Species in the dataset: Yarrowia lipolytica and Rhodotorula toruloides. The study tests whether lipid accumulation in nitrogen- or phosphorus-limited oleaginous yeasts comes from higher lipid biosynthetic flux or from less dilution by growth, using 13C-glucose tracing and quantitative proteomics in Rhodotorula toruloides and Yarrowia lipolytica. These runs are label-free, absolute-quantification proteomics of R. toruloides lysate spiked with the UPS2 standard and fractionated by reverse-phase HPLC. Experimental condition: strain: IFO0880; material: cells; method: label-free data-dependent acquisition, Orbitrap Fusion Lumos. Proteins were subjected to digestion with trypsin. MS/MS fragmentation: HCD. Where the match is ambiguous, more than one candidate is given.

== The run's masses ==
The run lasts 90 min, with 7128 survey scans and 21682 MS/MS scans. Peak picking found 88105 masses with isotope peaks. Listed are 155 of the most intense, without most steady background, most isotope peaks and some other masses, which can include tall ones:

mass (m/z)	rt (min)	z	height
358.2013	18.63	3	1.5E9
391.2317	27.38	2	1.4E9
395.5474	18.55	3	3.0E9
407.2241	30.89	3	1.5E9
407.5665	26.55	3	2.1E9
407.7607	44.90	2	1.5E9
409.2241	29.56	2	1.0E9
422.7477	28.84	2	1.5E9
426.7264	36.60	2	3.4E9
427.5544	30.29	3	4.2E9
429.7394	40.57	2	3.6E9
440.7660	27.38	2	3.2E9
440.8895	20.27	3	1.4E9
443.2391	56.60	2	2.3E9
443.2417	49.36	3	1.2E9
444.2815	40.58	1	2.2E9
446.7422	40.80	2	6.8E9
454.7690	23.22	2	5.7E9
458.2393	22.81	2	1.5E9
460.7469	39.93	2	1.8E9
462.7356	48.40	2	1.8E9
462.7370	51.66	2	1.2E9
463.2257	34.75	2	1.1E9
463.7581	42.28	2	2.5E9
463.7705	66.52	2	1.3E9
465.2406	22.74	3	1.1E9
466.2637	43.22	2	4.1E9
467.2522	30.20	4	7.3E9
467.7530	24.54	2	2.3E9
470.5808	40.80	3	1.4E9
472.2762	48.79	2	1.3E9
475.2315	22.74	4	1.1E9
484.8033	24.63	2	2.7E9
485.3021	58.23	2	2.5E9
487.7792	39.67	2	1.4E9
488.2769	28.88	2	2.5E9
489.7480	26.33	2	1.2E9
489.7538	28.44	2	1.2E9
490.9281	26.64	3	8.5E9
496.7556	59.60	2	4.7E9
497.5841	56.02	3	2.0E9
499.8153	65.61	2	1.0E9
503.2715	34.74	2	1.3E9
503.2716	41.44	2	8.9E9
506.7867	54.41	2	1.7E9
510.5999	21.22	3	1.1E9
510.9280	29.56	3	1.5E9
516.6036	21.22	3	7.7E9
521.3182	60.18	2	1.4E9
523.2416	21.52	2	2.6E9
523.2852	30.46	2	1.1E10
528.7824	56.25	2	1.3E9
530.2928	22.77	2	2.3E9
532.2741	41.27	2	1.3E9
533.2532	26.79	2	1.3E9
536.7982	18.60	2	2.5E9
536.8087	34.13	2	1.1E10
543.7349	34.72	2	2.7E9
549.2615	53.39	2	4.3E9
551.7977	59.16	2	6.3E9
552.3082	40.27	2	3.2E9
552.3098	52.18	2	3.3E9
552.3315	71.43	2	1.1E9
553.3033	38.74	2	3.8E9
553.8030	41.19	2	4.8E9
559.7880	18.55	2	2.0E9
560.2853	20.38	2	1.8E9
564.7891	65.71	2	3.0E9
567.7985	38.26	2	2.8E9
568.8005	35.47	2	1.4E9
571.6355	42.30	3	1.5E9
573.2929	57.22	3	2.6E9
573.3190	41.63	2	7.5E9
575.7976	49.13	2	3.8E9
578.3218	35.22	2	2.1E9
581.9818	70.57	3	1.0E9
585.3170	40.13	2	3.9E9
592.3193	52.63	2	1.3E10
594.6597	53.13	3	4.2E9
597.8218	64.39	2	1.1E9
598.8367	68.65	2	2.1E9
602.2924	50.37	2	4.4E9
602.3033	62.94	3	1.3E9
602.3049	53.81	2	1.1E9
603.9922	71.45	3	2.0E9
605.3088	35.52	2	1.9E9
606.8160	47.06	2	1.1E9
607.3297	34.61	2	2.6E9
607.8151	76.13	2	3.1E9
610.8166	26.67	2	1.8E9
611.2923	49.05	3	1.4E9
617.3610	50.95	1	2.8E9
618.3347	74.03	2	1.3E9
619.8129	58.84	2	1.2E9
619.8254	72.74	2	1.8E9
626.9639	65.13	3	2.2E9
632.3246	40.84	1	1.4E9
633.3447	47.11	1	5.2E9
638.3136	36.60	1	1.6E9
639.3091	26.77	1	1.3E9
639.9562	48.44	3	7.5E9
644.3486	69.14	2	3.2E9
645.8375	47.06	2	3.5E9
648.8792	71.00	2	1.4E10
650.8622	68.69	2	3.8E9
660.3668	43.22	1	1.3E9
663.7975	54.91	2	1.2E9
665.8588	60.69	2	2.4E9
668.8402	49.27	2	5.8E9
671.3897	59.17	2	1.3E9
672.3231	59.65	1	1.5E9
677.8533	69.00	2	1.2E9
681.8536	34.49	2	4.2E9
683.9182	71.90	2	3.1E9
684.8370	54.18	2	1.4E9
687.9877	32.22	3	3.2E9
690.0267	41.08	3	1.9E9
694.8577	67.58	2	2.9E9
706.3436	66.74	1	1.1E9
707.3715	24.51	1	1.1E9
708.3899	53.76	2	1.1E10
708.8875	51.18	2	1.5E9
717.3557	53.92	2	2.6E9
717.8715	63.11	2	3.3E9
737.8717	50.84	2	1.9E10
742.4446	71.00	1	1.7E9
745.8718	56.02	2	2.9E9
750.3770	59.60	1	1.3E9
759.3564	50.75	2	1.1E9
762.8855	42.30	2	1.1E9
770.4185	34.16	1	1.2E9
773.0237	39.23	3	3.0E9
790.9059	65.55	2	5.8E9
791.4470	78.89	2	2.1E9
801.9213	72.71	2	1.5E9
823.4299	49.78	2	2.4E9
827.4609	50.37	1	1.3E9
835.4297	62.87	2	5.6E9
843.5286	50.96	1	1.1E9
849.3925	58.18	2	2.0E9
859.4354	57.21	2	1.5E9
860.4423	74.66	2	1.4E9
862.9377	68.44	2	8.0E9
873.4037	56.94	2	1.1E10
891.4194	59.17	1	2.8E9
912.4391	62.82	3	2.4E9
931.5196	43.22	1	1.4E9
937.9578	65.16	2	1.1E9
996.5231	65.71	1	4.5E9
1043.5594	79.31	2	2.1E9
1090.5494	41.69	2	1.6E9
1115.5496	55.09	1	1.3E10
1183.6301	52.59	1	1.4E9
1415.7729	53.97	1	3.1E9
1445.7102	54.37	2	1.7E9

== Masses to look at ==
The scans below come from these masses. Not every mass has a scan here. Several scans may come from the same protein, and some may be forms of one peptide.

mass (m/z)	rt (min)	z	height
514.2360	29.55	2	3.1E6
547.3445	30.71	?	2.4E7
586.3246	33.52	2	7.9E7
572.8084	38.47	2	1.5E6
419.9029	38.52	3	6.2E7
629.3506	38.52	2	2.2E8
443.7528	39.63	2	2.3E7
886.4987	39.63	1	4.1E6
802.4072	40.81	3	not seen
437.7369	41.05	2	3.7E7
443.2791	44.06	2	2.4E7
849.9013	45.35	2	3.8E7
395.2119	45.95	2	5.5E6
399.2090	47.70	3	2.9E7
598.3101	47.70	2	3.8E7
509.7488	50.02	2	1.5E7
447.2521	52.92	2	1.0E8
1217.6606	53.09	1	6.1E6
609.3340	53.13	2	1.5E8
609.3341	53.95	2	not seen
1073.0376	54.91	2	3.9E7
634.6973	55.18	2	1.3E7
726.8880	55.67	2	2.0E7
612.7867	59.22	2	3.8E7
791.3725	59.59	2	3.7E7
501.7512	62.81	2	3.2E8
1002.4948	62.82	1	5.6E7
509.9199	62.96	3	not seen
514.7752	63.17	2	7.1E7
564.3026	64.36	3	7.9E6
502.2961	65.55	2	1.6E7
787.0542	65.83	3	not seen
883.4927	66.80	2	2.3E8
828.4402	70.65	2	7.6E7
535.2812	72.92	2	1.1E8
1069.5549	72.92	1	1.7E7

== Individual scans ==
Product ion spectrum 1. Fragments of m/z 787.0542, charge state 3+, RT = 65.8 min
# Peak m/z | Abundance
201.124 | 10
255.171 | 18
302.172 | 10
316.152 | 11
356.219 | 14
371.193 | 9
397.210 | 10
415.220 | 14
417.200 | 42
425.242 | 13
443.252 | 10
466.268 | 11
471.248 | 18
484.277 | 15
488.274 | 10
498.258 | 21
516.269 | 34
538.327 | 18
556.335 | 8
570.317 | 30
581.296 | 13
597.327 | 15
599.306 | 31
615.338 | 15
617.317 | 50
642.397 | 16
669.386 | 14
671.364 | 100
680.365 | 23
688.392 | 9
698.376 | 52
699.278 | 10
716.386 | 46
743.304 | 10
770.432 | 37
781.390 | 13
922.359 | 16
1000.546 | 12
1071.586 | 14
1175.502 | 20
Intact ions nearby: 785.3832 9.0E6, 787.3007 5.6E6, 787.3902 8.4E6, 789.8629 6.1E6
Match: C[+125.0477]HLNTC[+125.0477]PVGIATQEPELRK
Est. probability: 90%
Annotated peaks: 642.397 y5, 781.390 precursor-NH3+++, 922.359 b6, 1000.546 y8, 1071.586 y9, 1175.502 b9

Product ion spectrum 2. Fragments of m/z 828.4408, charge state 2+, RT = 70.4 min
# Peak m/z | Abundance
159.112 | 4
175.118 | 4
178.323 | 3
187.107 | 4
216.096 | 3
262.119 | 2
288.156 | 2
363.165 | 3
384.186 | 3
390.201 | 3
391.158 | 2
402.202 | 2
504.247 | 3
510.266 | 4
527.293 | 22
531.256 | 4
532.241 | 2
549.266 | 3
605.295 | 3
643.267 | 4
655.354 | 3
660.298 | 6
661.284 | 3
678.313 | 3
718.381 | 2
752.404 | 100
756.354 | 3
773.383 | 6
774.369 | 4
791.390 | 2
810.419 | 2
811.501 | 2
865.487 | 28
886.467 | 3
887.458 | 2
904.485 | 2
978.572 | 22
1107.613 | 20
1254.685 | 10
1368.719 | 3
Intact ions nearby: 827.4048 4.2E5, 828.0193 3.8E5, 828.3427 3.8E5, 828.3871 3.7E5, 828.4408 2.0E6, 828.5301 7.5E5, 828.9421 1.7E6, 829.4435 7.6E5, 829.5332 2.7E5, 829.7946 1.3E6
Match: SVTNFELLPQPPSAR
Est. probability: 99%
Annotated peaks: 159.112 a2, 175.118 y1, 187.107 b2, 216.096 TN internal, 262.119 NF internal, 288.156 b3, 363.165 TNF internal, 384.186 b4-H2O, 390.201 FEL internal, 391.158 NFE internal, 402.202 b4, 504.247 NFEL internal, 510.266 y5-NH3, 527.293 y5, 531.256 b5-H2O, 532.241 b5-NH3, 549.266 b5, 655.354 y6, 660.298 b6-H2O, 661.284 b6-NH3, 678.313 b6, 752.404 y7, 773.383 b7-H2O, 774.369 b7-NH3, 791.390 b7, 865.487 y8, 886.467 b8-H2O, 887.458 b8-NH3, 904.485 b8, 978.572 y9, 1107.613 y10, 1254.685 y11, 1368.719 y12

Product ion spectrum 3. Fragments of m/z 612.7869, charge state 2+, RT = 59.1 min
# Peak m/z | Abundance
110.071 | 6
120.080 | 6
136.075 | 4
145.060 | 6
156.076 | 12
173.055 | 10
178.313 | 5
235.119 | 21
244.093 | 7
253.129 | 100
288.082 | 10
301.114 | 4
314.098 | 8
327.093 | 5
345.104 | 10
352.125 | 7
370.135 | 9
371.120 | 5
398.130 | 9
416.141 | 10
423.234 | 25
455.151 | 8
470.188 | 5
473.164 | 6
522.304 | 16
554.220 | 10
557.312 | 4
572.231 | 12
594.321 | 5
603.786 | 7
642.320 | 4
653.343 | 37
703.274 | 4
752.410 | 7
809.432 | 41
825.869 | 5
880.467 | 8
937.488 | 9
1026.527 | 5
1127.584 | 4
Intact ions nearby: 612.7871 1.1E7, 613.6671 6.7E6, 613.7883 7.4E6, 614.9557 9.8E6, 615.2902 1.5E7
Match: DGDGAGVMVGLPH
Est. probability: 99%
Annotated peaks: 110.071 imm H, 145.060 a2, 156.076 y1, 173.055 b2, 235.119 y2-H2O, 244.093 DGA internal, 253.129 y2, 288.082 b3, 301.114 GDGA internal, 327.093 b4-H2O, 345.104 b4, 398.130 b5-H2O, 416.141 b5, 423.234 y4, 455.151 b6-H2O, 473.164 b6, 522.304 y5, 554.220 b7-H2O, 572.231 b7, 603.786 precursor-H2O++, 653.343 y6, 703.274 b8, 752.410 y7, 809.432 y8, 880.467 y9, 937.488 y10

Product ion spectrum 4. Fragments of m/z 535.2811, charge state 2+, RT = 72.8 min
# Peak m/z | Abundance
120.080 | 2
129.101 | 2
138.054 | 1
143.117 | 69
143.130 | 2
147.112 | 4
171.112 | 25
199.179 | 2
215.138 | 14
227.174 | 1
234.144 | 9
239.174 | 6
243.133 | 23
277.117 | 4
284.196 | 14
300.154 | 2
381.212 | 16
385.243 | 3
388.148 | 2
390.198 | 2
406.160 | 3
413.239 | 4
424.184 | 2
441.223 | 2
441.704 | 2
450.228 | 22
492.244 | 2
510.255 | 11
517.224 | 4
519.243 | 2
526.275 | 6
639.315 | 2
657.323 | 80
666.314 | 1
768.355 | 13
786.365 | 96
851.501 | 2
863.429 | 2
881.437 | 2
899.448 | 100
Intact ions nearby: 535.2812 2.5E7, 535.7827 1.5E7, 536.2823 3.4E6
Match: GLLEFEFSK
Est. probability: 99%
Annotated peaks: 120.080 imm F, 129.101 y1-H2O, 143.117 a2, 147.112 y1, 171.112 b2, 199.179 LL-CO internal, 215.138 LE-CO internal, 227.174 LL internal, 234.144 y2, 243.133 LE internal, 277.117 EF internal, 284.196 b3, 381.212 y3, 385.243 a4, 388.148 EFE-H2O internal, 390.198 LEF internal, 406.160 EFE internal, 413.239 b4, 424.184 FEF internal, 441.223 y7-H2O++, 450.228 y7++, 492.244 y4-H2O, 510.255 y4, 519.243 LEFE internal, 526.275 precursor-H2O++, 639.315 y5-H2O, 657.323 y5, 768.355 y6-H2O, 786.365 y6, 881.437 y7-H2O, 899.448 y7

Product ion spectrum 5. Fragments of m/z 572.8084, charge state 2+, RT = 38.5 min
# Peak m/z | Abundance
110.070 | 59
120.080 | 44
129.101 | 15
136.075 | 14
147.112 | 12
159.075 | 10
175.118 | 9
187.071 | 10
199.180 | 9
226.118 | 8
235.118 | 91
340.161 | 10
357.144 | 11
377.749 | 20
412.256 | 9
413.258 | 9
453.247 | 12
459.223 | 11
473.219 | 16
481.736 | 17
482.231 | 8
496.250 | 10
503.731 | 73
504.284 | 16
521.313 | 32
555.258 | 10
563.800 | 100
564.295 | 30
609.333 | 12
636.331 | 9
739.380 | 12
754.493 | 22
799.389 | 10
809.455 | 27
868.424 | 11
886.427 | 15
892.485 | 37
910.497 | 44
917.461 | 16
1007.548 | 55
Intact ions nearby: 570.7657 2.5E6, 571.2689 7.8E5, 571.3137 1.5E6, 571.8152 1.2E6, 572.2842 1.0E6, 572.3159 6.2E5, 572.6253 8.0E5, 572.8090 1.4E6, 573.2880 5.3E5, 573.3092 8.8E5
Match: HPTTVITGYR
Est. probability: 99%
Annotated peaks: 110.070 imm H, 136.075 imm Y, 159.075 TG internal, 175.118 y1, 235.118 b2, 496.250 y4, 504.284 y9++, 563.800 precursor-H2O++, 564.295 precursor-NH3++, 609.333 y5, 809.455 y7, 892.485 y8-H2O, 910.497 y8, 1007.548 y9

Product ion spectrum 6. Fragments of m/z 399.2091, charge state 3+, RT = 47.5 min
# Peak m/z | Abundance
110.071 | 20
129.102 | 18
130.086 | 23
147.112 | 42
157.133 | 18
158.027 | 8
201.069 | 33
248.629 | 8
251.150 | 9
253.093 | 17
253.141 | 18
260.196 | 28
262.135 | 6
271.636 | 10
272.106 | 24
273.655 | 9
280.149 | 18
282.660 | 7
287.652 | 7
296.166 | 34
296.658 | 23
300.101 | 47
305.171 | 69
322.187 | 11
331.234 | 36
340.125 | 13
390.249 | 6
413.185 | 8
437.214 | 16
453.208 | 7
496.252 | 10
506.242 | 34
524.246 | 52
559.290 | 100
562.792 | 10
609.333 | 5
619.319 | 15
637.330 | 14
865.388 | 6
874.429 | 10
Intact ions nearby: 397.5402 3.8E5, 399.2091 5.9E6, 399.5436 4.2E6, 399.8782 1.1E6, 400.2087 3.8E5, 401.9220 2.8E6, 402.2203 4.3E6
Match: ALHDSLC[+125.0477]AIK
Est. probability: 99%
Annotated peaks: 110.071 imm H, 129.102 y1-H2O, 130.086 y1-NH3, 147.112 y1, 157.133 a2, 251.150 LH internal, 253.093 HD internal, 260.196 y2, 271.636 y4-NH3++, 272.106 C[+125.0477]A-CO internal, 280.149 y4++, 300.101 C[+125.0477]A internal, 322.187 b3, 331.234 y3, 340.125 HDS internal, 413.185 LC[+125.0477]A internal, 437.214 b4, 453.208 LHDS internal, 496.252 a5, 524.246 b5, 559.290 y4, 562.792 y9++, 609.333 a6, 619.319 b6-H2O, 637.330 b6, 865.388 b7, 874.429 y7

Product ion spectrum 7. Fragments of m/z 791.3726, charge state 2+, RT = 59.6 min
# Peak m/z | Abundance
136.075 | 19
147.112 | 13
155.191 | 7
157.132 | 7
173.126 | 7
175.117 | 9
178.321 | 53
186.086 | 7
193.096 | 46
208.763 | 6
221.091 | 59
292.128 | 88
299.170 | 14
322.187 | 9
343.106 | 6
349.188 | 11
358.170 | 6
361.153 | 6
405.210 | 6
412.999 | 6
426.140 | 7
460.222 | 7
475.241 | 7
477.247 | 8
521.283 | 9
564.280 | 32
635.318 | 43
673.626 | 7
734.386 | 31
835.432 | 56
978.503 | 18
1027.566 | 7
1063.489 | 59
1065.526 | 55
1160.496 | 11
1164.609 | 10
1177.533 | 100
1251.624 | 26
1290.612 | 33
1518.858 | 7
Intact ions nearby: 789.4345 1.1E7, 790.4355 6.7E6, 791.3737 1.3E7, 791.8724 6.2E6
Match: GYALNC[+125.0477]TVASQAMK
Est. probability: 99%
Annotated peaks: 136.075 imm Y, 147.112 y1, 193.096 a2, 221.091 b2, 292.128 b3, 299.170 ALN internal, 343.106 NC[+125.0477] internal, 349.188 y3, 358.170 ASQA internal, 405.210 b4, 460.222 y4-NH3, 477.247 y4, 564.280 y5, 635.318 y6, 734.386 y7, 835.432 y8, 1063.489 y9, 1160.496 y10-NH3, 1177.533 y10, 1290.612 y11

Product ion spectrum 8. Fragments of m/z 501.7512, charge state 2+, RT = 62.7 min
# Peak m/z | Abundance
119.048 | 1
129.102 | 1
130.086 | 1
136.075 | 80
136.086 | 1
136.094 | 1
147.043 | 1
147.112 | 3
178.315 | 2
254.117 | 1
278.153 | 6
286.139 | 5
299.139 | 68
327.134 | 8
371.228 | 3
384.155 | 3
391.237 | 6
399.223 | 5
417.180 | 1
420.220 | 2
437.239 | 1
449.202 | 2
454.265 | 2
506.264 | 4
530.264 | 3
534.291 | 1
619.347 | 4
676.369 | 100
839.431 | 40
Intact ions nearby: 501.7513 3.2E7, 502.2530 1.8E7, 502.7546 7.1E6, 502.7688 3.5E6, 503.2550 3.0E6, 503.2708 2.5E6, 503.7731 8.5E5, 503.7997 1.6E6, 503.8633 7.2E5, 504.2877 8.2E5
Match: YYGLDLMK
Est. probability: 99%
Annotated peaks: 129.102 y1-H2O, 130.086 y1-NH3, 136.075 imm Y, 147.112 y1, 278.153 y2, 286.139 GLD internal, 299.139 a2, 327.134 b2, 384.155 b3, 391.237 y3, 399.223 GLDL internal, 420.220 y7++, 449.202 YGLD internal, 506.264 y4, 619.347 y5, 676.369 y6, 839.431 y7

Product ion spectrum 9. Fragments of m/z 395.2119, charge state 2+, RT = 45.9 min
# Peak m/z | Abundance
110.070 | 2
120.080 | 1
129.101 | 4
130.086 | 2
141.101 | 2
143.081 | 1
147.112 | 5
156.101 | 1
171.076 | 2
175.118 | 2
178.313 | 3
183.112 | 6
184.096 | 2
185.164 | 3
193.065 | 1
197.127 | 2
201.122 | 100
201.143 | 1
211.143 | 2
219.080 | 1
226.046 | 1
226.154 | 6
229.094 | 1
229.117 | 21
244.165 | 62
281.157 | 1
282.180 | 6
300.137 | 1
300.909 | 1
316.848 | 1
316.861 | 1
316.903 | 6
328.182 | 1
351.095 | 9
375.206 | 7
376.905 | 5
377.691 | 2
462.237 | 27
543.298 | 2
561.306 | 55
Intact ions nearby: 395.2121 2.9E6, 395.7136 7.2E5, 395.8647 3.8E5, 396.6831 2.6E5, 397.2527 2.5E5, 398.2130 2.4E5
Match: unknown

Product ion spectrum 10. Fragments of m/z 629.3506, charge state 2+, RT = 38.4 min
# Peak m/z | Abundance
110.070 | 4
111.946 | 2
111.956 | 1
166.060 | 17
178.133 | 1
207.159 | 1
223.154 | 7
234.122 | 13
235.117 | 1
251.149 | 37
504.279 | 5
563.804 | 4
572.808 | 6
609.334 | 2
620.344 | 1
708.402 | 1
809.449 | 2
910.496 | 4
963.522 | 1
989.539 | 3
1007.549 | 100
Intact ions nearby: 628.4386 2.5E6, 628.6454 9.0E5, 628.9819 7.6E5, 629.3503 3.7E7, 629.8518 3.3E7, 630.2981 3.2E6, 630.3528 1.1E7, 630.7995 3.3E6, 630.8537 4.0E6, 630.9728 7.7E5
Relative to scan 5, this peptide measures about 113.08 Da heavier. The peaks in common include scan 5's y5, y7, y8, y9 and y9++.
Match: IHPTTVITGYR
Est. probability: 99%
Annotated peaks: 110.070 imm H, 223.154 a2, 235.117 HP internal, 251.149 b2, 504.279 y9++, 563.804 y10-H2O++, 572.808 y10++, 609.334 y5, 620.344 precursor-H2O++, 708.402 y6, 809.449 y7, 910.496 y8, 989.539 y9-H2O, 1007.549 y9

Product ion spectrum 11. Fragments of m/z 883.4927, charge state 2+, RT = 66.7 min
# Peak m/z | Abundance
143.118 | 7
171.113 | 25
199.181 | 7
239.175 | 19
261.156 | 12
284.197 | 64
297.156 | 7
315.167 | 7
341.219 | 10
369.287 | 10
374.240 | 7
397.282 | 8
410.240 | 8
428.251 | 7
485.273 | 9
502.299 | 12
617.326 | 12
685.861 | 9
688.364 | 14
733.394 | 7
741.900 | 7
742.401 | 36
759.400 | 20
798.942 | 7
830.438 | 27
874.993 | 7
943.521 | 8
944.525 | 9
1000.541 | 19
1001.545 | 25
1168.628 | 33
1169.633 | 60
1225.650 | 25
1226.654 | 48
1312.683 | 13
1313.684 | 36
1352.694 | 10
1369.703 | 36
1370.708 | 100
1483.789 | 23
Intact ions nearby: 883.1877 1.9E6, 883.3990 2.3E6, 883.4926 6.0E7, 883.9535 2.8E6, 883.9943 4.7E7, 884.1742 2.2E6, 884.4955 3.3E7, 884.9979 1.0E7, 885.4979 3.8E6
Match: VAIIGSGPAGLAAADQLNK
Est. probability: 99%
Annotated peaks: 143.118 a2, 171.113 b2, 261.156 y2, 284.197 b3, 315.167 IGSG internal, 369.287 a4, 374.240 y3, 397.282 b4, 410.240 PAGLA internal, 485.273 y4-NH3, 502.299 y4, 617.326 y5, 688.364 y6, 741.900 y16++, 759.400 y7, 830.438 y8, 943.521 y9, 944.525 y9 M+1, 1000.541 y10, 1168.628 y12, 1225.650 y13, 1312.683 y14, 1369.703 y15

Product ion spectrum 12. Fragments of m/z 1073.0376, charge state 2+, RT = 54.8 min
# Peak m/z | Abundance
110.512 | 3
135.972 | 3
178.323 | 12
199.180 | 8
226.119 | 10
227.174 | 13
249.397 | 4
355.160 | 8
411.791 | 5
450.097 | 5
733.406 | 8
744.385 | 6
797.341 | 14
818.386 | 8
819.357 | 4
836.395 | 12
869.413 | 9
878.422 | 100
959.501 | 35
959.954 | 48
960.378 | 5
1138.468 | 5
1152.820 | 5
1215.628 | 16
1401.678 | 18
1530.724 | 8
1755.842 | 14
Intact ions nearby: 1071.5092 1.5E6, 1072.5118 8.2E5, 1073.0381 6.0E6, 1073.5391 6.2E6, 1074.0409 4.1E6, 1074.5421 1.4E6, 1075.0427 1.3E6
Match: LIYPQEGEGAQPEGETLSVK
Est. probability: 90%
Annotated peaks: 199.180 a2, 226.119 PQ internal, 227.174 b2, 355.160 PQE internal, 733.406 y7, 744.385 b6, 869.413 y17-H2O++, 878.422 y17++, 959.501 y9, 959.954 y18++, 1215.628 y12, 1401.678 y14, 1530.724 y15, 1755.842 y17

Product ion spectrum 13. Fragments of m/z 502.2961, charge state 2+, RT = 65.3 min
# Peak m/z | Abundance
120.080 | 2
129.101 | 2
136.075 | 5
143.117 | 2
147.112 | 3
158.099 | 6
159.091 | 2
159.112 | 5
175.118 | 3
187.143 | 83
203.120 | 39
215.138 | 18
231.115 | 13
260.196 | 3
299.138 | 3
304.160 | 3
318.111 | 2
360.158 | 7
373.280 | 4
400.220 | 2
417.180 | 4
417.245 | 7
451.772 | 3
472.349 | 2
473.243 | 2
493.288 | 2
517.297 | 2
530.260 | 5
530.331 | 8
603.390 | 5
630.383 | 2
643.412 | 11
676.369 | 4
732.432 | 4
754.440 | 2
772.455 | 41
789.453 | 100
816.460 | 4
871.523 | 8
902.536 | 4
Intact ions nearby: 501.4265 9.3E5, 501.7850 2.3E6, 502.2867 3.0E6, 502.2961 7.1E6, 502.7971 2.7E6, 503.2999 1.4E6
Match: TLGEMVLLK
Est. probability: 99%
Annotated peaks: 129.101 y1-H2O, 147.112 y1, 187.143 a2, 203.120 MV-CO internal, 215.138 b2, 231.115 MV internal, 260.196 y2, 318.111 GEM internal, 360.158 EMV internal, 373.280 y3, 417.180 GEMV internal, 451.772 y8++, 472.349 y4, 473.243 EMVL internal, 493.288 precursor-H2O++, 603.390 y5, 732.432 y6, 789.453 y7, 902.536 y8

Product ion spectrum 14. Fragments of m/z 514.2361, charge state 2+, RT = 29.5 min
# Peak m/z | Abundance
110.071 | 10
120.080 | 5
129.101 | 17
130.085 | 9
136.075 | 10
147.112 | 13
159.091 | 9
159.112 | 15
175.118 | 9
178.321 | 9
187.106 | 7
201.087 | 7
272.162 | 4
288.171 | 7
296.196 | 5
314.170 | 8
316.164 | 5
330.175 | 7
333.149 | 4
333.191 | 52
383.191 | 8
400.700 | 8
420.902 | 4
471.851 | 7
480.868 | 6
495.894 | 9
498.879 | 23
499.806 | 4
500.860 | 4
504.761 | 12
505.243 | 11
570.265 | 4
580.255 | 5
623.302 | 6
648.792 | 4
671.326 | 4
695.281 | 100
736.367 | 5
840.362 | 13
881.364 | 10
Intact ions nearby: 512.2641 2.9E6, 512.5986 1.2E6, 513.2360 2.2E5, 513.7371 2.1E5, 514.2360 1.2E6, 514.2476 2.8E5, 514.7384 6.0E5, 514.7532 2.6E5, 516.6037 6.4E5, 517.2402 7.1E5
Match: MRYEDWK
Est. probability: 35%
Annotated peaks: 129.101 y1-H2O, 130.085 y1-NH3, 136.075 imm Y, 147.112 y1, 159.091 imm W, 316.164 y2-NH3, 333.191 y2, 580.255 b4, 695.281 b5, 881.364 b6

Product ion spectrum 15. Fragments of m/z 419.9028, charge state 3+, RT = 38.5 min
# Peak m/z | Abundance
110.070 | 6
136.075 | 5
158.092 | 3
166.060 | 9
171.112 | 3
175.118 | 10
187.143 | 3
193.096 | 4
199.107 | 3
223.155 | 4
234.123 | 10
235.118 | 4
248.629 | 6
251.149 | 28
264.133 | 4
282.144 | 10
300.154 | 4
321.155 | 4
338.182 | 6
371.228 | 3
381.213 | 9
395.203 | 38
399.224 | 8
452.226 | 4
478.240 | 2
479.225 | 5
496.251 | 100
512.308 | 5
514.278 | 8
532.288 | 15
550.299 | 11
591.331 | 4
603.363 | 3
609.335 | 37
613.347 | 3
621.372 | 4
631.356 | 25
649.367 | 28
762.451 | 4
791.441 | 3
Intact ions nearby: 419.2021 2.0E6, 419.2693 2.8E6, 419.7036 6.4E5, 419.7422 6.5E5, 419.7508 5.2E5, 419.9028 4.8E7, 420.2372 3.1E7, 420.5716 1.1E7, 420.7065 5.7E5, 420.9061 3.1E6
Relative to scan 5, the neutral mass is about 113.08 Da heavier. Recurring here: that scan's y1, y4 and y5.
Match: IHPTTVITGYR
Est. probability: 99%
Annotated peaks: 110.070 imm H, 136.075 imm Y, 158.092 y1-NH3, 171.112 PT-CO internal, 175.118 y1, 199.107 PT internal, 223.155 a2, 235.118 HP internal, 248.629 y4++, 251.149 b2, 282.144 PTT-H2O internal, 300.154 PTT internal, 321.155 y2-NH3, 338.182 y2, 371.228 VITG internal, 395.203 y3, 399.224 PTTV internal, 478.240 y4-H2O, 479.225 y4-NH3, 496.251 y4, 512.308 PTTVI internal, 532.288 b5-H2O, 550.299 b5, 591.331 y5-H2O, 609.335 y5, 621.372 a6, 631.356 b6-H2O, 649.367 b6, 762.451 b7, 791.441 y7-H2O

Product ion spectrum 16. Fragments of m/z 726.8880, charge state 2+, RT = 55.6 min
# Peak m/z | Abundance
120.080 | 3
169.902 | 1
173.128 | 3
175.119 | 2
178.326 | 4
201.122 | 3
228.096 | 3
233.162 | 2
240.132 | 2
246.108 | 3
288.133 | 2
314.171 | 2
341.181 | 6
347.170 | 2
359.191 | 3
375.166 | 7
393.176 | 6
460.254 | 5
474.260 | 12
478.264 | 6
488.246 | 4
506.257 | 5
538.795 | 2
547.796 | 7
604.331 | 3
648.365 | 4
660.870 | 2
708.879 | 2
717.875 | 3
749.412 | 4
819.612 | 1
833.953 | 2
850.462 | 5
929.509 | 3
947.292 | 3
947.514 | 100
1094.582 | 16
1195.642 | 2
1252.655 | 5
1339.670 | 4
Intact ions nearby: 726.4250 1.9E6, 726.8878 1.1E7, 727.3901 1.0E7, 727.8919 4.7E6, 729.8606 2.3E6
Match: ISGTFPTTSSVSLR
Est. probability: 99%
Annotated peaks: 120.080 imm F, 173.128 a2, 175.119 y1, 201.122 b2, 228.096 SGT-H2O internal, 240.132 b3-H2O, 246.108 SGT internal, 341.181 b4-H2O, 359.191 b4, 393.176 SGTF internal, 474.260 y9++, 478.264 a5, 488.246 b5-H2O, 506.257 b5, 538.795 y10-H2O++, 547.796 y10++, 648.365 y6, 717.875 precursor-H2O++, 749.412 y7, 850.462 y8, 929.509 y9-H2O, 947.514 y9, 1094.582 y10, 1195.642 y11, 1252.655 y12, 1339.670 y13

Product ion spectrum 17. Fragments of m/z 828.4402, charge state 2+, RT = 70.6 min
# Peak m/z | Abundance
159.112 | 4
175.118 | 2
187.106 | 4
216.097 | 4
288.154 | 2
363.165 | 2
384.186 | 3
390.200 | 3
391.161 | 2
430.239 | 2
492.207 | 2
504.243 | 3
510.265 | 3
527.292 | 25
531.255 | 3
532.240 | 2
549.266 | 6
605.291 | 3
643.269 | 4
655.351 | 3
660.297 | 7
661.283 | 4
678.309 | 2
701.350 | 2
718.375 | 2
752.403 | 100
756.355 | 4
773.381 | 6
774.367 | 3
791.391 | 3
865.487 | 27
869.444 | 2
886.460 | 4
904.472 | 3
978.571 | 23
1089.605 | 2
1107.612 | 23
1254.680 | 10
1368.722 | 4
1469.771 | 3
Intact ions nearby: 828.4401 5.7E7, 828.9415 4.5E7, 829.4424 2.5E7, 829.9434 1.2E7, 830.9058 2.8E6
The same precursor as scan 2 and at about the same time. The peaks in common include that scan's y5, y6, y7, y8, y9, y10, y11 and y12.
Match: SVTNFELLPQPPSAR
Est. probability: 99%
Annotated peaks: 159.112 a2, 175.118 y1, 187.106 b2, 216.097 TN internal, 288.154 b3, 363.165 TNF internal, 384.186 b4-H2O, 390.200 FEL internal, 391.161 NFE internal, 430.239 y4, 492.207 TNFE internal, 504.243 NFEL internal, 510.265 y5-NH3, 527.292 y5, 531.255 b5-H2O, 532.240 b5-NH3, 549.266 b5, 655.351 y6, 660.297 b6-H2O, 661.283 b6-NH3, 678.309 b6, 752.403 y7, 773.381 b7-H2O, 774.367 b7-NH3, 791.391 b7, 865.487 y8, 886.460 b8-H2O, 904.472 b8, 978.571 y9, 1089.605 y10-H2O, 1107.612 y10, 1254.680 y11, 1368.722 y12, 1469.771 y13

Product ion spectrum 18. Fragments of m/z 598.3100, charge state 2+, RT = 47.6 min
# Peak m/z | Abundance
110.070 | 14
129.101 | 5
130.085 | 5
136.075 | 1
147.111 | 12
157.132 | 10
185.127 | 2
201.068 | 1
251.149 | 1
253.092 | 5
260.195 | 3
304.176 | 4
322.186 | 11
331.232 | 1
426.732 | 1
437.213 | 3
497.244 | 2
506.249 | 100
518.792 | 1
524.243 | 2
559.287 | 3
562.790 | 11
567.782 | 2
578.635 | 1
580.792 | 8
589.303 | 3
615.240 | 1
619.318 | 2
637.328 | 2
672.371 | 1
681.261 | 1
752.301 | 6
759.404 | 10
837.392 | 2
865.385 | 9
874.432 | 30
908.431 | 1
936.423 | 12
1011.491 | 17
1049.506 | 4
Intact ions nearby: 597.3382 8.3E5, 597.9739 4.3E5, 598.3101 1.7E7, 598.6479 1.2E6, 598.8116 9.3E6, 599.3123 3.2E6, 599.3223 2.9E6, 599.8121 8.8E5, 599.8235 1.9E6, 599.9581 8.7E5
The same neutral mass as scan 6, in a different charge state and at about the same time. Recurring here: that scan's b6, b7, y1, y2, y3, y4, y7 and y9++.
Match: ALHDSLC[+125.0477]AIK
Est. probability: 99%
Annotated peaks: 110.070 imm H, 129.101 y1-H2O, 130.085 y1-NH3, 147.111 y1, 157.132 a2, 185.127 b2, 251.149 LH internal, 253.092 HD internal, 260.195 y2, 304.176 b3-H2O, 322.186 b3, 331.232 y3, 437.213 b4, 497.244 y8-H2O++, 506.249 y8++, 524.243 b5, 559.287 y4, 562.790 y9++, 589.303 precursor-H2O++, 619.318 b6-H2O, 637.328 b6, 672.371 y5, 759.404 y6, 837.392 a7, 865.385 b7, 874.432 y7, 908.431 a8, 936.423 b8, 1011.491 y8, 1049.506 b9

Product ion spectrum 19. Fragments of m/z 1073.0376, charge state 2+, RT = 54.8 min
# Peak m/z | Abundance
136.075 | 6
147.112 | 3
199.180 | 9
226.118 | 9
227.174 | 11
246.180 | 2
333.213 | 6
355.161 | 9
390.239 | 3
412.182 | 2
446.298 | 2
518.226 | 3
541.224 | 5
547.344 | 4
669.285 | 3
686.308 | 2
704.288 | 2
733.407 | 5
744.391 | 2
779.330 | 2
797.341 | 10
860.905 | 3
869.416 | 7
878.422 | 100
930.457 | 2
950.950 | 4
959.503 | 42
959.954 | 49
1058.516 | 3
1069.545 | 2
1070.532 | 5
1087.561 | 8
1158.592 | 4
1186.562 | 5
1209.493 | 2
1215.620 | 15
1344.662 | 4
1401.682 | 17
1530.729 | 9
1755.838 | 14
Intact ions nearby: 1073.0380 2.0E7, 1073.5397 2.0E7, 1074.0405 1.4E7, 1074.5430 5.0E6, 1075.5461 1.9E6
The same precursor as scan 12 and at about the same time. Recurring here: scan 12's y7, y9, y12, y14, y15, y17, y17++ and y18++.
Match: LIYPQEGEGAQPEGETLSVK
Est. probability: 99%
Annotated peaks: 136.075 imm Y, 147.112 y1, 199.180 a2, 226.118 PQ internal, 227.174 b2, 246.180 y2, 333.213 y3, 355.161 PQE internal, 390.239 b3, 412.182 PQEG internal, 446.298 y4, 518.226 YPQE internal, 541.224 PQEGE internal, 547.344 y5, 733.407 y7, 744.391 b6, 869.416 y17-H2O++, 878.422 y17++, 930.457 b8, 950.950 y18-H2O++, 959.503 y9, 959.954 y18++, 1058.516 b10, 1069.545 y10-H2O, 1070.532 y10-NH3, 1087.561 y10, 1158.592 y11, 1186.562 b11, 1215.620 y12, 1344.662 y13, 1401.682 y14, 1530.729 y15, 1755.838 y17

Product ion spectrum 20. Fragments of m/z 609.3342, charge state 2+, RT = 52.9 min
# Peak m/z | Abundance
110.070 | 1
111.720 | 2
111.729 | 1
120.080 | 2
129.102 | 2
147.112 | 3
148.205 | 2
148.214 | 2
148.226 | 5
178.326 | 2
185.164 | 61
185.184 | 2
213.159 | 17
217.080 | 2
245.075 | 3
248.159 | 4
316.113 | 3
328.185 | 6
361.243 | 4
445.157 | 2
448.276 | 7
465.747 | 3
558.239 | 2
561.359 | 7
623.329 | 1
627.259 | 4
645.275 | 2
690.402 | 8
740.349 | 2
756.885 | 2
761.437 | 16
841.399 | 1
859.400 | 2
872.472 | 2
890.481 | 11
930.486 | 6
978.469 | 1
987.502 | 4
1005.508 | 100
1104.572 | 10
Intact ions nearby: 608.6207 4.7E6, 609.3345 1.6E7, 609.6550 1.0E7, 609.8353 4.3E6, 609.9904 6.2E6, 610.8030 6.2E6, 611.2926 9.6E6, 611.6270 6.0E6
Match: LVDEAELSLTK
Est. probability: 99%
Annotated peaks: 129.102 y1-H2O, 147.112 y1, 185.164 a2, 213.159 b2, 217.080 DE-CO internal, 245.075 DE internal, 248.159 y2, 316.113 DEA internal, 328.185 b3, 361.243 y3, 445.157 DEAE internal, 448.276 y4, 561.359 y5, 690.402 y6, 761.437 y7, 872.472 y8-H2O, 890.481 y8, 987.502 y9-H2O, 1005.508 y9, 1104.572 y10

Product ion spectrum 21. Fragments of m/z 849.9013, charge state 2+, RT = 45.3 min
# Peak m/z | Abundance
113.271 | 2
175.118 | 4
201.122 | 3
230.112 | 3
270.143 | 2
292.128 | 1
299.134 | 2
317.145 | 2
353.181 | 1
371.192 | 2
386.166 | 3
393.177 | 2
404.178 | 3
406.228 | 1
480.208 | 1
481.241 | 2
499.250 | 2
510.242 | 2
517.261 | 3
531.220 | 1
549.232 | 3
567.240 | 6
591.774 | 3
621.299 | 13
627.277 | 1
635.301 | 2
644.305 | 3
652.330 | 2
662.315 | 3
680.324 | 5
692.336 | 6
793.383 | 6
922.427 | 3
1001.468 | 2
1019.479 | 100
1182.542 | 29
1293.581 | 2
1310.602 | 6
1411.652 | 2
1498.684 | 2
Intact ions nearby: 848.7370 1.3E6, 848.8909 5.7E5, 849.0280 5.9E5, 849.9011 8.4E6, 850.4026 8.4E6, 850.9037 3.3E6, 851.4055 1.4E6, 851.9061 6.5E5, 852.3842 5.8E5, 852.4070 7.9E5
Match: ISSTQYPETAPSFDR
Est. probability: 99%
Annotated peaks: 175.118 y1, 201.122 b2, 230.112 TQ internal, 270.143 b3-H2O, 292.128 QY internal, 299.134 STQ-H2O internal, 317.145 STQ internal, 371.192 b4-H2O, 393.177 TQY internal, 404.178 SSTQ internal, 480.208 STQY internal, 499.250 b5-H2O, 510.242 y9++, 517.261 b5, 591.774 y10++, 621.299 y5, 652.330 a6, 662.315 b6-H2O, 680.324 b6, 692.336 y6, 793.383 y7, 922.427 y8, 1001.468 y9-H2O, 1019.479 y9, 1182.542 y10, 1293.581 y11-NH3, 1310.602 y11, 1411.652 y12, 1498.684 y13

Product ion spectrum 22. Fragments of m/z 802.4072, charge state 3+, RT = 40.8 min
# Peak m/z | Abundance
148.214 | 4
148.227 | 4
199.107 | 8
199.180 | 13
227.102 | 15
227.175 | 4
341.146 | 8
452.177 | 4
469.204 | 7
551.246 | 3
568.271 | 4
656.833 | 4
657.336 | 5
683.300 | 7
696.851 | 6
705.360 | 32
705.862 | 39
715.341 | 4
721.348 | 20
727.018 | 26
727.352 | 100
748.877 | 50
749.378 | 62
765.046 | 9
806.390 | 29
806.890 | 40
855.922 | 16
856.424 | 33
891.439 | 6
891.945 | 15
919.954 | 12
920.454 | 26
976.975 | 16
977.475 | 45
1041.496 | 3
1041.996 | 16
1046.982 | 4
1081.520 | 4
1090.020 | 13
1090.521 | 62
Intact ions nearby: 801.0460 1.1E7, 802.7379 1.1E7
Match: LLPENGAVDSPPSGSPATERPASR
Est. probability: 90%
Annotated peaks: 199.180 a2, 227.175 b2, 341.146 PEN internal, 469.204 PENGA internal, 568.271 PENGAV internal, 656.833 y13++, 657.336 y13++ M+1, 696.851 y14-NH3++, 705.360 y14++, 705.862 y14++ M+1, 727.018 y22+++, 748.877 y15++, 749.378 y15++ M+1, 806.390 y16++, 806.890 y16++ M+1, 855.922 y17++, 891.439 y18++, 919.954 y19++, 976.975 y20++, 1041.496 y21++, 1090.020 y22++

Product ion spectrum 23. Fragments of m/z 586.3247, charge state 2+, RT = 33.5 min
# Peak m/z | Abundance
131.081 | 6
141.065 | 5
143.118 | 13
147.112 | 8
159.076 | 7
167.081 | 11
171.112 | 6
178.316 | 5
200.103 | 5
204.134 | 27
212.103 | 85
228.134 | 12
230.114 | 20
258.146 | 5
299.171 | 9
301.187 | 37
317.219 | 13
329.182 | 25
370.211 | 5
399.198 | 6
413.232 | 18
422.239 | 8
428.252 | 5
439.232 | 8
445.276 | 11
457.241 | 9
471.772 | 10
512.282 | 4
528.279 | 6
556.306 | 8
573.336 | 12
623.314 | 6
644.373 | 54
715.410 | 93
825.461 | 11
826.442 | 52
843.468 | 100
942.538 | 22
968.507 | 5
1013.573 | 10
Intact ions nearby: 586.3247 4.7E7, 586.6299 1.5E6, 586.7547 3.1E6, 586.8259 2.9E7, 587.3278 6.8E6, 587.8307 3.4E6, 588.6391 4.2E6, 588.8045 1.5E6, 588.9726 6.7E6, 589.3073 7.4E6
Match: ASAVQAAQQLGK
Est. probability: 99%
Annotated peaks: 131.081 a2, 141.065 b2-H2O, 143.118 AV-CO internal, 147.112 y1, 159.076 b2, 171.112 AV internal, 200.103 QA internal, 204.134 y2, 212.103 b3-H2O, 228.134 VQ internal, 230.114 b3, 258.146 SAV internal, 299.171 AVQ internal, 301.187 a4, 317.219 y3, 329.182 b4, 370.211 QQL internal, 399.198 QAAQ internal, 422.239 y8++, 428.252 y4-NH3, 439.232 b5-H2O, 445.276 y4, 457.241 b5, 471.772 y9++, 528.279 b6, 556.306 y5-NH3, 573.336 y5, 644.373 y6, 715.410 y7, 826.442 y8-NH3, 843.468 y8, 942.538 y9, 968.507 b10, 1013.573 y10

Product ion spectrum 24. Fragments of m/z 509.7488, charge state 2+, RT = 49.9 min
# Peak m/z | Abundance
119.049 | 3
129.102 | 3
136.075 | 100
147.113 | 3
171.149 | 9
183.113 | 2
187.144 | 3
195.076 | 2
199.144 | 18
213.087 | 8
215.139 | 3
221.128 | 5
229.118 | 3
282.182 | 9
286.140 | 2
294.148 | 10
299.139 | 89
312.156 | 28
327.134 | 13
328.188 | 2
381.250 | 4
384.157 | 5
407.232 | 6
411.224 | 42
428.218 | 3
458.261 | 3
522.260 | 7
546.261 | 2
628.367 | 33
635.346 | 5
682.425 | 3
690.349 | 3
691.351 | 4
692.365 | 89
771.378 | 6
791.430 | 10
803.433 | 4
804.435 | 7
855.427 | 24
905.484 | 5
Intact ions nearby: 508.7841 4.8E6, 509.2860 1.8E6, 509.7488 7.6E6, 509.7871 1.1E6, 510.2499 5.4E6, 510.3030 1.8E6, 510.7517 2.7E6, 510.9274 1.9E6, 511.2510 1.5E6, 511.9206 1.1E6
Compared with scan 8, the neutral mass is about 16.00 Da heavier. The peaks in common include scan 8's b2, b3 and y1. Moved by the same mass: that scan's y2 to 294.148, y3 to 407.232, y4 to 522.260, y5 to 635.346, y6 to 692.365.
Match: YYGLDLM[+15.9949]K
Est. probability: 99%
Annotated peaks: 129.102 y1-H2O, 136.075 imm Y, 147.113 y1, 229.118 LD internal, 286.140 GLD internal, 294.148 y2, 299.139 a2, 327.134 b2, 384.157 b3, 407.232 y3, 428.218 y7++, 458.261 y4-CH4SO, 522.260 y4, 628.367 y6-CH4SO, 635.346 y5, 692.365 y6, 791.430 y7-CH4SO, 855.427 y7

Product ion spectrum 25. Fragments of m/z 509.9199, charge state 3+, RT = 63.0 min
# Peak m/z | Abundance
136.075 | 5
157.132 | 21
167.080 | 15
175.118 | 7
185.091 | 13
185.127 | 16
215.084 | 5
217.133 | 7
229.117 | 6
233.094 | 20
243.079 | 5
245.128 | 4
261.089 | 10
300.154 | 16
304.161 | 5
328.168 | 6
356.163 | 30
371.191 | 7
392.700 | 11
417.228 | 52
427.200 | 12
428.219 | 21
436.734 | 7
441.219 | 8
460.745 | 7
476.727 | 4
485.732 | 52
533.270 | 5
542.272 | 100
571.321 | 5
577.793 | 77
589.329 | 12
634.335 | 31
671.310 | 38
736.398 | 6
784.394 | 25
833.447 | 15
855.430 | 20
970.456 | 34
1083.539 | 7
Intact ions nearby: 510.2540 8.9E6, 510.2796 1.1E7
Match: EMLALDALETHER
Est. probability: 99%
Annotated peaks: 157.132 LA-CO internal, 175.118 y1, 185.127 LA internal, 229.117 LD internal, 233.094 a2, 243.079 b2-H2O, 261.089 b2, 300.154 ALD internal, 304.161 y2, 356.163 b3-H2O, 371.191 ALDA internal, 392.700 y6++, 427.200 b4-H2O, 428.219 y7++, 441.219 y3, 476.727 y8-H2O++, 485.732 y8++, 533.270 y9-H2O++, 542.272 y4, 577.793 y10++, 634.335 y11++, 671.310 y5, 784.394 y6, 855.430 y7, 970.456 y8, 1083.539 y9

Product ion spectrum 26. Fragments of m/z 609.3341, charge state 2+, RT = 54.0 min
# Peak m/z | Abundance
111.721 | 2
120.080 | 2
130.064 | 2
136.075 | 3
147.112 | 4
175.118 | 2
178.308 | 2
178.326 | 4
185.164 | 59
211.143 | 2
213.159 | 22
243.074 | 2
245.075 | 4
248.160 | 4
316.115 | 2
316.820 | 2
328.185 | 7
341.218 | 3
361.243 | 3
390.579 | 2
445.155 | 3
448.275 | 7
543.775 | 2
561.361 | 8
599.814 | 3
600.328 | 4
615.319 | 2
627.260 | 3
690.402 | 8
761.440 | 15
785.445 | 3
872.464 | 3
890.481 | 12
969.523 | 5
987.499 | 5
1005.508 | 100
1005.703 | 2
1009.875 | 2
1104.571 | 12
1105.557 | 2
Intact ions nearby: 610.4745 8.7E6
Same precursor as scan 20. Shared peaks include scan 20's y3, y4, y5, y6, y7, y8, y9 and y10.
Match: LVDEAELSLTK
Est. probability: 99%
Annotated peaks: 147.112 y1, 185.164 a2, 213.159 b2, 245.075 DE internal, 248.160 y2, 316.115 DEA internal, 328.185 b3, 361.243 y3, 445.155 DEAE internal, 448.275 y4, 561.361 y5, 600.328 precursor-H2O++, 690.402 y6, 761.440 y7, 872.464 y8-H2O, 890.481 y8, 987.499 y9-H2O, 1005.508 y9, 1104.571 y10

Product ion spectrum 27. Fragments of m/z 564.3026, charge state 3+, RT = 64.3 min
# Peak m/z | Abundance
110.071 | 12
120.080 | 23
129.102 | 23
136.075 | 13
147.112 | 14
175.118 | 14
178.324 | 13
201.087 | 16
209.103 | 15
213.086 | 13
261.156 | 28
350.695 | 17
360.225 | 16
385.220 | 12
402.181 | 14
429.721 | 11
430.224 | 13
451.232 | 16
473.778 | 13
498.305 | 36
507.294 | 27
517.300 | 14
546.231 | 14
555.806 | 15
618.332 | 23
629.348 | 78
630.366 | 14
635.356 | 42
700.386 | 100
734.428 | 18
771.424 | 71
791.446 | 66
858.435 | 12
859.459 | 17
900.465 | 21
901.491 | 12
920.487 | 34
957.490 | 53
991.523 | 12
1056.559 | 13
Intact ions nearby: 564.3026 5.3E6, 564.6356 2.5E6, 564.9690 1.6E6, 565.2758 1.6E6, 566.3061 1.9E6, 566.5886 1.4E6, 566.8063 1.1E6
Match: RIDLMAAEGVQFVNK
Est. probability: 99%
Annotated peaks: 120.080 imm F, 129.102 y1-H2O, 147.112 y1, 201.087 AE internal, 261.156 y2, 350.695 b6++, 360.225 y3, 385.220 b3, 498.305 b4, 507.294 y4, 618.332 y5-NH3, 629.348 b5, 635.356 y5, 700.386 b6, 734.428 y6, 771.424 b7, 791.446 y7, 900.465 b8, 920.487 y8, 957.490 b9, 991.523 y9, 1056.559 b10

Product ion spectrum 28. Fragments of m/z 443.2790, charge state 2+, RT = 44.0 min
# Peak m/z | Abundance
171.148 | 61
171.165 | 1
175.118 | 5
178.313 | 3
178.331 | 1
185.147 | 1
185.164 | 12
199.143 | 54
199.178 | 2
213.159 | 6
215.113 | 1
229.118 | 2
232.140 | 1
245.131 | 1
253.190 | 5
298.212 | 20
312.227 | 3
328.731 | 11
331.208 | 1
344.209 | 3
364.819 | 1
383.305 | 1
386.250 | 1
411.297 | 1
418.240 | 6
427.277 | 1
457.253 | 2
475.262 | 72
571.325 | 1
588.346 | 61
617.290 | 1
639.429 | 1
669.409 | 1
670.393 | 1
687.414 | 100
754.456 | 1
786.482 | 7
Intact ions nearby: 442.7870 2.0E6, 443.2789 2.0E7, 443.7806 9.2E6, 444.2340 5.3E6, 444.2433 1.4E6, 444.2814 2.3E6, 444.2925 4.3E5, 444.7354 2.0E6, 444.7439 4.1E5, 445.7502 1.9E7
Match: VVVLGSVGR
Est. probability: 99%
Annotated peaks: 171.148 a2, 175.118 y1, 185.164 VL-CO internal, 199.143 b2, 213.159 VL internal, 215.113 y2-NH3, 232.140 y2, 298.212 b3, 312.227 VVL internal, 331.208 y3, 344.209 y7++, 411.297 b4, 418.240 y4, 457.253 y5-H2O, 475.262 y5, 588.346 y6, 669.409 y7-H2O, 670.393 y7-NH3, 687.414 y7, 786.482 y8

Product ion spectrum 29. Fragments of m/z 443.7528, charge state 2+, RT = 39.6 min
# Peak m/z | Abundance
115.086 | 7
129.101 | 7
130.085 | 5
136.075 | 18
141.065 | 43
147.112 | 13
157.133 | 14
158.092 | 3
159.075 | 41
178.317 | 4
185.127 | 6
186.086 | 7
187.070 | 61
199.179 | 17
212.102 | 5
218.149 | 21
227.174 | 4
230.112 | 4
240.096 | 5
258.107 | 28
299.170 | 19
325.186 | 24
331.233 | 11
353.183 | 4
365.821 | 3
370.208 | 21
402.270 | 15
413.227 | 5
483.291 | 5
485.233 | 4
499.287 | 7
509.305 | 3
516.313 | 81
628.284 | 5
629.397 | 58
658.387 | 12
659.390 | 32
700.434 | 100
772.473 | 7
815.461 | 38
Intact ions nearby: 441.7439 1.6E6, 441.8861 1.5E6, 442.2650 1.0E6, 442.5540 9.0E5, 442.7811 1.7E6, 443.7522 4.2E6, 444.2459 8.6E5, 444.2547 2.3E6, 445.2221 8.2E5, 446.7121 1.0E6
Match: ADALNALAK
Est. probability: 99%
Annotated peaks: 129.101 y1-H2O, 130.085 y1-NH3, 147.112 y1, 157.133 AL-CO internal, 158.092 NA-CO internal, 159.075 a2, 185.127 AL internal, 186.086 NA internal, 187.070 b2, 218.149 y2, 230.112 a3, 240.096 b3-H2O, 258.107 b3, 299.170 ALN internal, 331.233 y3, 353.183 b4-H2O, 370.208 ALNA internal, 402.270 y4, 485.233 b5, 499.287 y5-NH3, 516.313 y5, 629.397 y6, 700.434 y7, 815.461 y8

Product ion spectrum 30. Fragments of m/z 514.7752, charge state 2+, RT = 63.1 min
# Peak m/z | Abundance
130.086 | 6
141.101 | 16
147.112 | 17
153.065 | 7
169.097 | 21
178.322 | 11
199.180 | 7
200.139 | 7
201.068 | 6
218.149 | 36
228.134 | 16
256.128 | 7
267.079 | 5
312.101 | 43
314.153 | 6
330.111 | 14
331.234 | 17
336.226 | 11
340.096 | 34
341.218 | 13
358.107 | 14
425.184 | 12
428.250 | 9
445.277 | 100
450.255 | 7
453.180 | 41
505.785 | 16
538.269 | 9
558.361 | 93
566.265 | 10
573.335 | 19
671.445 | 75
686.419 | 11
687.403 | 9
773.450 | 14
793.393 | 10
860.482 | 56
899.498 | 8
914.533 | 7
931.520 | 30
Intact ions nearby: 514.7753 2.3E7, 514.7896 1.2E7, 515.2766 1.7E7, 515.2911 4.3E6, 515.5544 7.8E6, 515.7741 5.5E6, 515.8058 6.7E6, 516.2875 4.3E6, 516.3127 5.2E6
Match: EC[+125.0477]LINIAK
Est. probability: 99%
Annotated peaks: 130.086 y1-NH3, 147.112 y1, 200.139 y2-H2O, 218.149 y2, 228.134 IN internal, 330.111 a2, 331.234 y3, 336.226 y6++, 340.096 b2-H2O, 341.218 LIN internal, 358.107 b2, 428.250 y4-NH3, 445.277 y4, 450.255 y7++, 453.180 b3-H2O, 558.361 y5, 566.265 b4-H2O, 671.445 y6, 793.393 b6-H2O, 899.498 y7

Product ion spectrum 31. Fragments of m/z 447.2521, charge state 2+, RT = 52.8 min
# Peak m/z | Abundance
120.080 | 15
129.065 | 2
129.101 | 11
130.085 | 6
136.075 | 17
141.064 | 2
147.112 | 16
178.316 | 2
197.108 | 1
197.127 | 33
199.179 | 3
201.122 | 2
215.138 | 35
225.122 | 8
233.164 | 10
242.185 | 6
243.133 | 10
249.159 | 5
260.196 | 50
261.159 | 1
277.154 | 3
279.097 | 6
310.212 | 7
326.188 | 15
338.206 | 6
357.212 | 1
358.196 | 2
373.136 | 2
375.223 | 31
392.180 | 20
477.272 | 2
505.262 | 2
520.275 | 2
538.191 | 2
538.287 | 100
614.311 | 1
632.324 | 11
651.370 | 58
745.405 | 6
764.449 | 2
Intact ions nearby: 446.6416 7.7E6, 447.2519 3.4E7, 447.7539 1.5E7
Match: ELIYDLK
Est. probability: 99%
Annotated peaks: 129.101 y1-H2O, 130.085 y1-NH3, 136.075 imm Y, 147.112 y1, 215.138 a2, 225.122 b2-H2O, 242.185 y2-H2O, 243.133 b2, 249.159 IY-CO internal, 260.196 y2, 277.154 IY internal, 279.097 YD internal, 326.188 y5++, 338.206 b3-H2O, 357.212 y3-H2O, 358.196 y3-NH3, 375.223 y3, 392.180 IYD internal, 505.262 LIYD internal, 520.275 y4-H2O, 538.287 y4, 651.370 y5, 764.449 y6

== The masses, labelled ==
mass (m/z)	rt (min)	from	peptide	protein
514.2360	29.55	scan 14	MRYEDWK (only a guess)	FAD-linked sulfhydryl oxidase ALR (A0A2S9ZW50), if the peptide is right
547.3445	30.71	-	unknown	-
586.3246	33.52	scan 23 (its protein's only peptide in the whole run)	ASAVQAAQQLGK	Regulatory protein Ral2 (A0A2T0A0D5) (rests on one peptide)
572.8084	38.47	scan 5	HPTTVITGYR	T-complex protein 1 subunit alpha (A0A0K3CDU1)
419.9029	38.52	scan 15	IHPTTVITGYR	T-complex protein 1 subunit alpha (A0A0K3CDU1)
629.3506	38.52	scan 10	IHPTTVITGYR	T-complex protein 1 subunit alpha (A0A0K3CDU1)
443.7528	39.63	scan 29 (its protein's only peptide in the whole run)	ADALNALAK	Aflatoxin biosynthesis ketoreductase nor-1 (A0A2T0A2A5) (rests on one peptide)
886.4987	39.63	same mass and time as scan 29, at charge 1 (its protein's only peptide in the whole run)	ADALNALAK	Aflatoxin biosynthesis ketoreductase nor-1 (A0A2T0A2A5) (rests on one peptide)
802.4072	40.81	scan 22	LLPENGAVDSPPSGSPATERPASR	Uncharacterized protein (A0A0K3CLZ6)
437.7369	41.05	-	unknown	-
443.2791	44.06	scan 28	VVVLGSVGR	Glutamate synthase [NADH] (A0A0K3CF34)
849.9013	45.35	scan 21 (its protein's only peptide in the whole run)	ISSTQYPETAPSFDR	BY PROTMAP: gi|472588206|gb|EMS25678.1| pentatricopeptide repeat protein [Rhodosporidium toruloides NP11] gi|647395992|emb|CDR37987.1| RHTO0S03e01618g1_1 [Rhodosporidium toruloides] (A0A0K3CF99) (rests on one peptide)
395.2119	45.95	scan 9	unknown	-
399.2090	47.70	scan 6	ALHDSLC[+125.0477]AIK	T-complex protein 1 subunit alpha (A0A0K3CDU1)
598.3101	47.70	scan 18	ALHDSLC[+125.0477]AIK	T-complex protein 1 subunit alpha (A0A0K3CDU1)
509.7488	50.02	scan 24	YYGLDLM[+15.9949]K	T-complex protein 1 subunit alpha (A0A0K3CDU1)
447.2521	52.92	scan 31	ELIYDLK	Glutamate synthase [NADH] (A0A0K3CF34)
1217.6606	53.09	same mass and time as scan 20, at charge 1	LVDEAELSLTK	Glutamate synthase [NADH] (A0A0K3CF34)
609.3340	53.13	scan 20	LVDEAELSLTK	Glutamate synthase [NADH] (A0A0K3CF34)
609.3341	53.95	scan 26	LVDEAELSLTK	Glutamate synthase [NADH] (A0A0K3CF34)
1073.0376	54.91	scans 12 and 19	LIYPQEGEGAQPEGETLSVK	FAD-linked sulfhydryl oxidase ALR (A0A2S9ZW50)
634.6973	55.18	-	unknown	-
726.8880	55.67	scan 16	ISGTFPTTSSVSLR	Uncharacterized protein (A0A0K3CLZ6)
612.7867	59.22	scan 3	DGDGAGVMVGLPH	Glutamate synthase [NADH] (A0A0K3CF34)
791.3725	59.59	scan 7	GYALNC[+125.0477]TVASQAMK	T-complex protein 1 subunit alpha (A0A0K3CDU1)
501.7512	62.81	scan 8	YYGLDLMK	T-complex protein 1 subunit alpha (A0A0K3CDU1)
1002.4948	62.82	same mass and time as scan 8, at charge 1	YYGLDLMK	T-complex protein 1 subunit alpha (A0A0K3CDU1)
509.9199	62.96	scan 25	EMLALDALETHER	Glutamate synthase [NADH] (A0A0K3CF34)
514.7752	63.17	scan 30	EC[+125.0477]LINIAK	T-complex protein 1 subunit alpha (A0A0K3CDU1)
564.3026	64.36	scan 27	RIDLMAAEGVQFVNK	Glutamate synthase [NADH] (A0A0K3CF34)
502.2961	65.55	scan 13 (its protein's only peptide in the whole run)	TLGEMVLLK	2-dehydropantoate 2-reductase (A0A2T0AB69) (rests on one peptide)
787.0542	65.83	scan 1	C[+125.0477]HLNTC[+125.0477]PVGIATQEPELRK	Glutamate synthase [NADH] (A0A0K3CF34)
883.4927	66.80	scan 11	VAIIGSGPAGLAAADQLNK	Glutamate synthase [NADH] (A0A0K3CF34)
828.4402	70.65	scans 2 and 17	SVTNFELLPQPPSAR	Glutamate synthase [NADH] (A0A0K3CF34)
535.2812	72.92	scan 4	GLLEFEFSK	Glutamate synthase [NADH] (A0A0K3CF34)
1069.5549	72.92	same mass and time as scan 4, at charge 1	GLLEFEFSK	Glutamate synthase [NADH] (A0A0K3CF34)

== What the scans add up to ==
- Scans 1, 2, 3, 4, 11, 17, 20, 25, 26, 27, 28 and 31: 10 peptides of Glutamate synthase [NADH] (FGENESH: predicted gene_8.25, A0A0K3CF34). These scans cover residues 118-130, 859-871, 939-947, 1095-1101, 1221-1239, 1331-1341, 1494-1502, 1799-1817, 1852-1866 and 1962-1976 of its 2169 residues.
- Scans 5, 6, 7, 8, 10, 15, 18, 24 and 30: 6 peptides of T-complex protein 1 subunit alpha (FGENESH: predicted gene_7.140, A0A0K3CDU1). These scans cover residues 124-134, 158-165, 225-238, 403-412 and 500-507 of its 560 residues.
- Scans 16 and 22: 2 peptides of Uncharacterized protein (FGENESH: predicted gene_7.472, A0A0K3CLZ6). These scans cover residues 163-186 and 278-291 of its 1123 residues.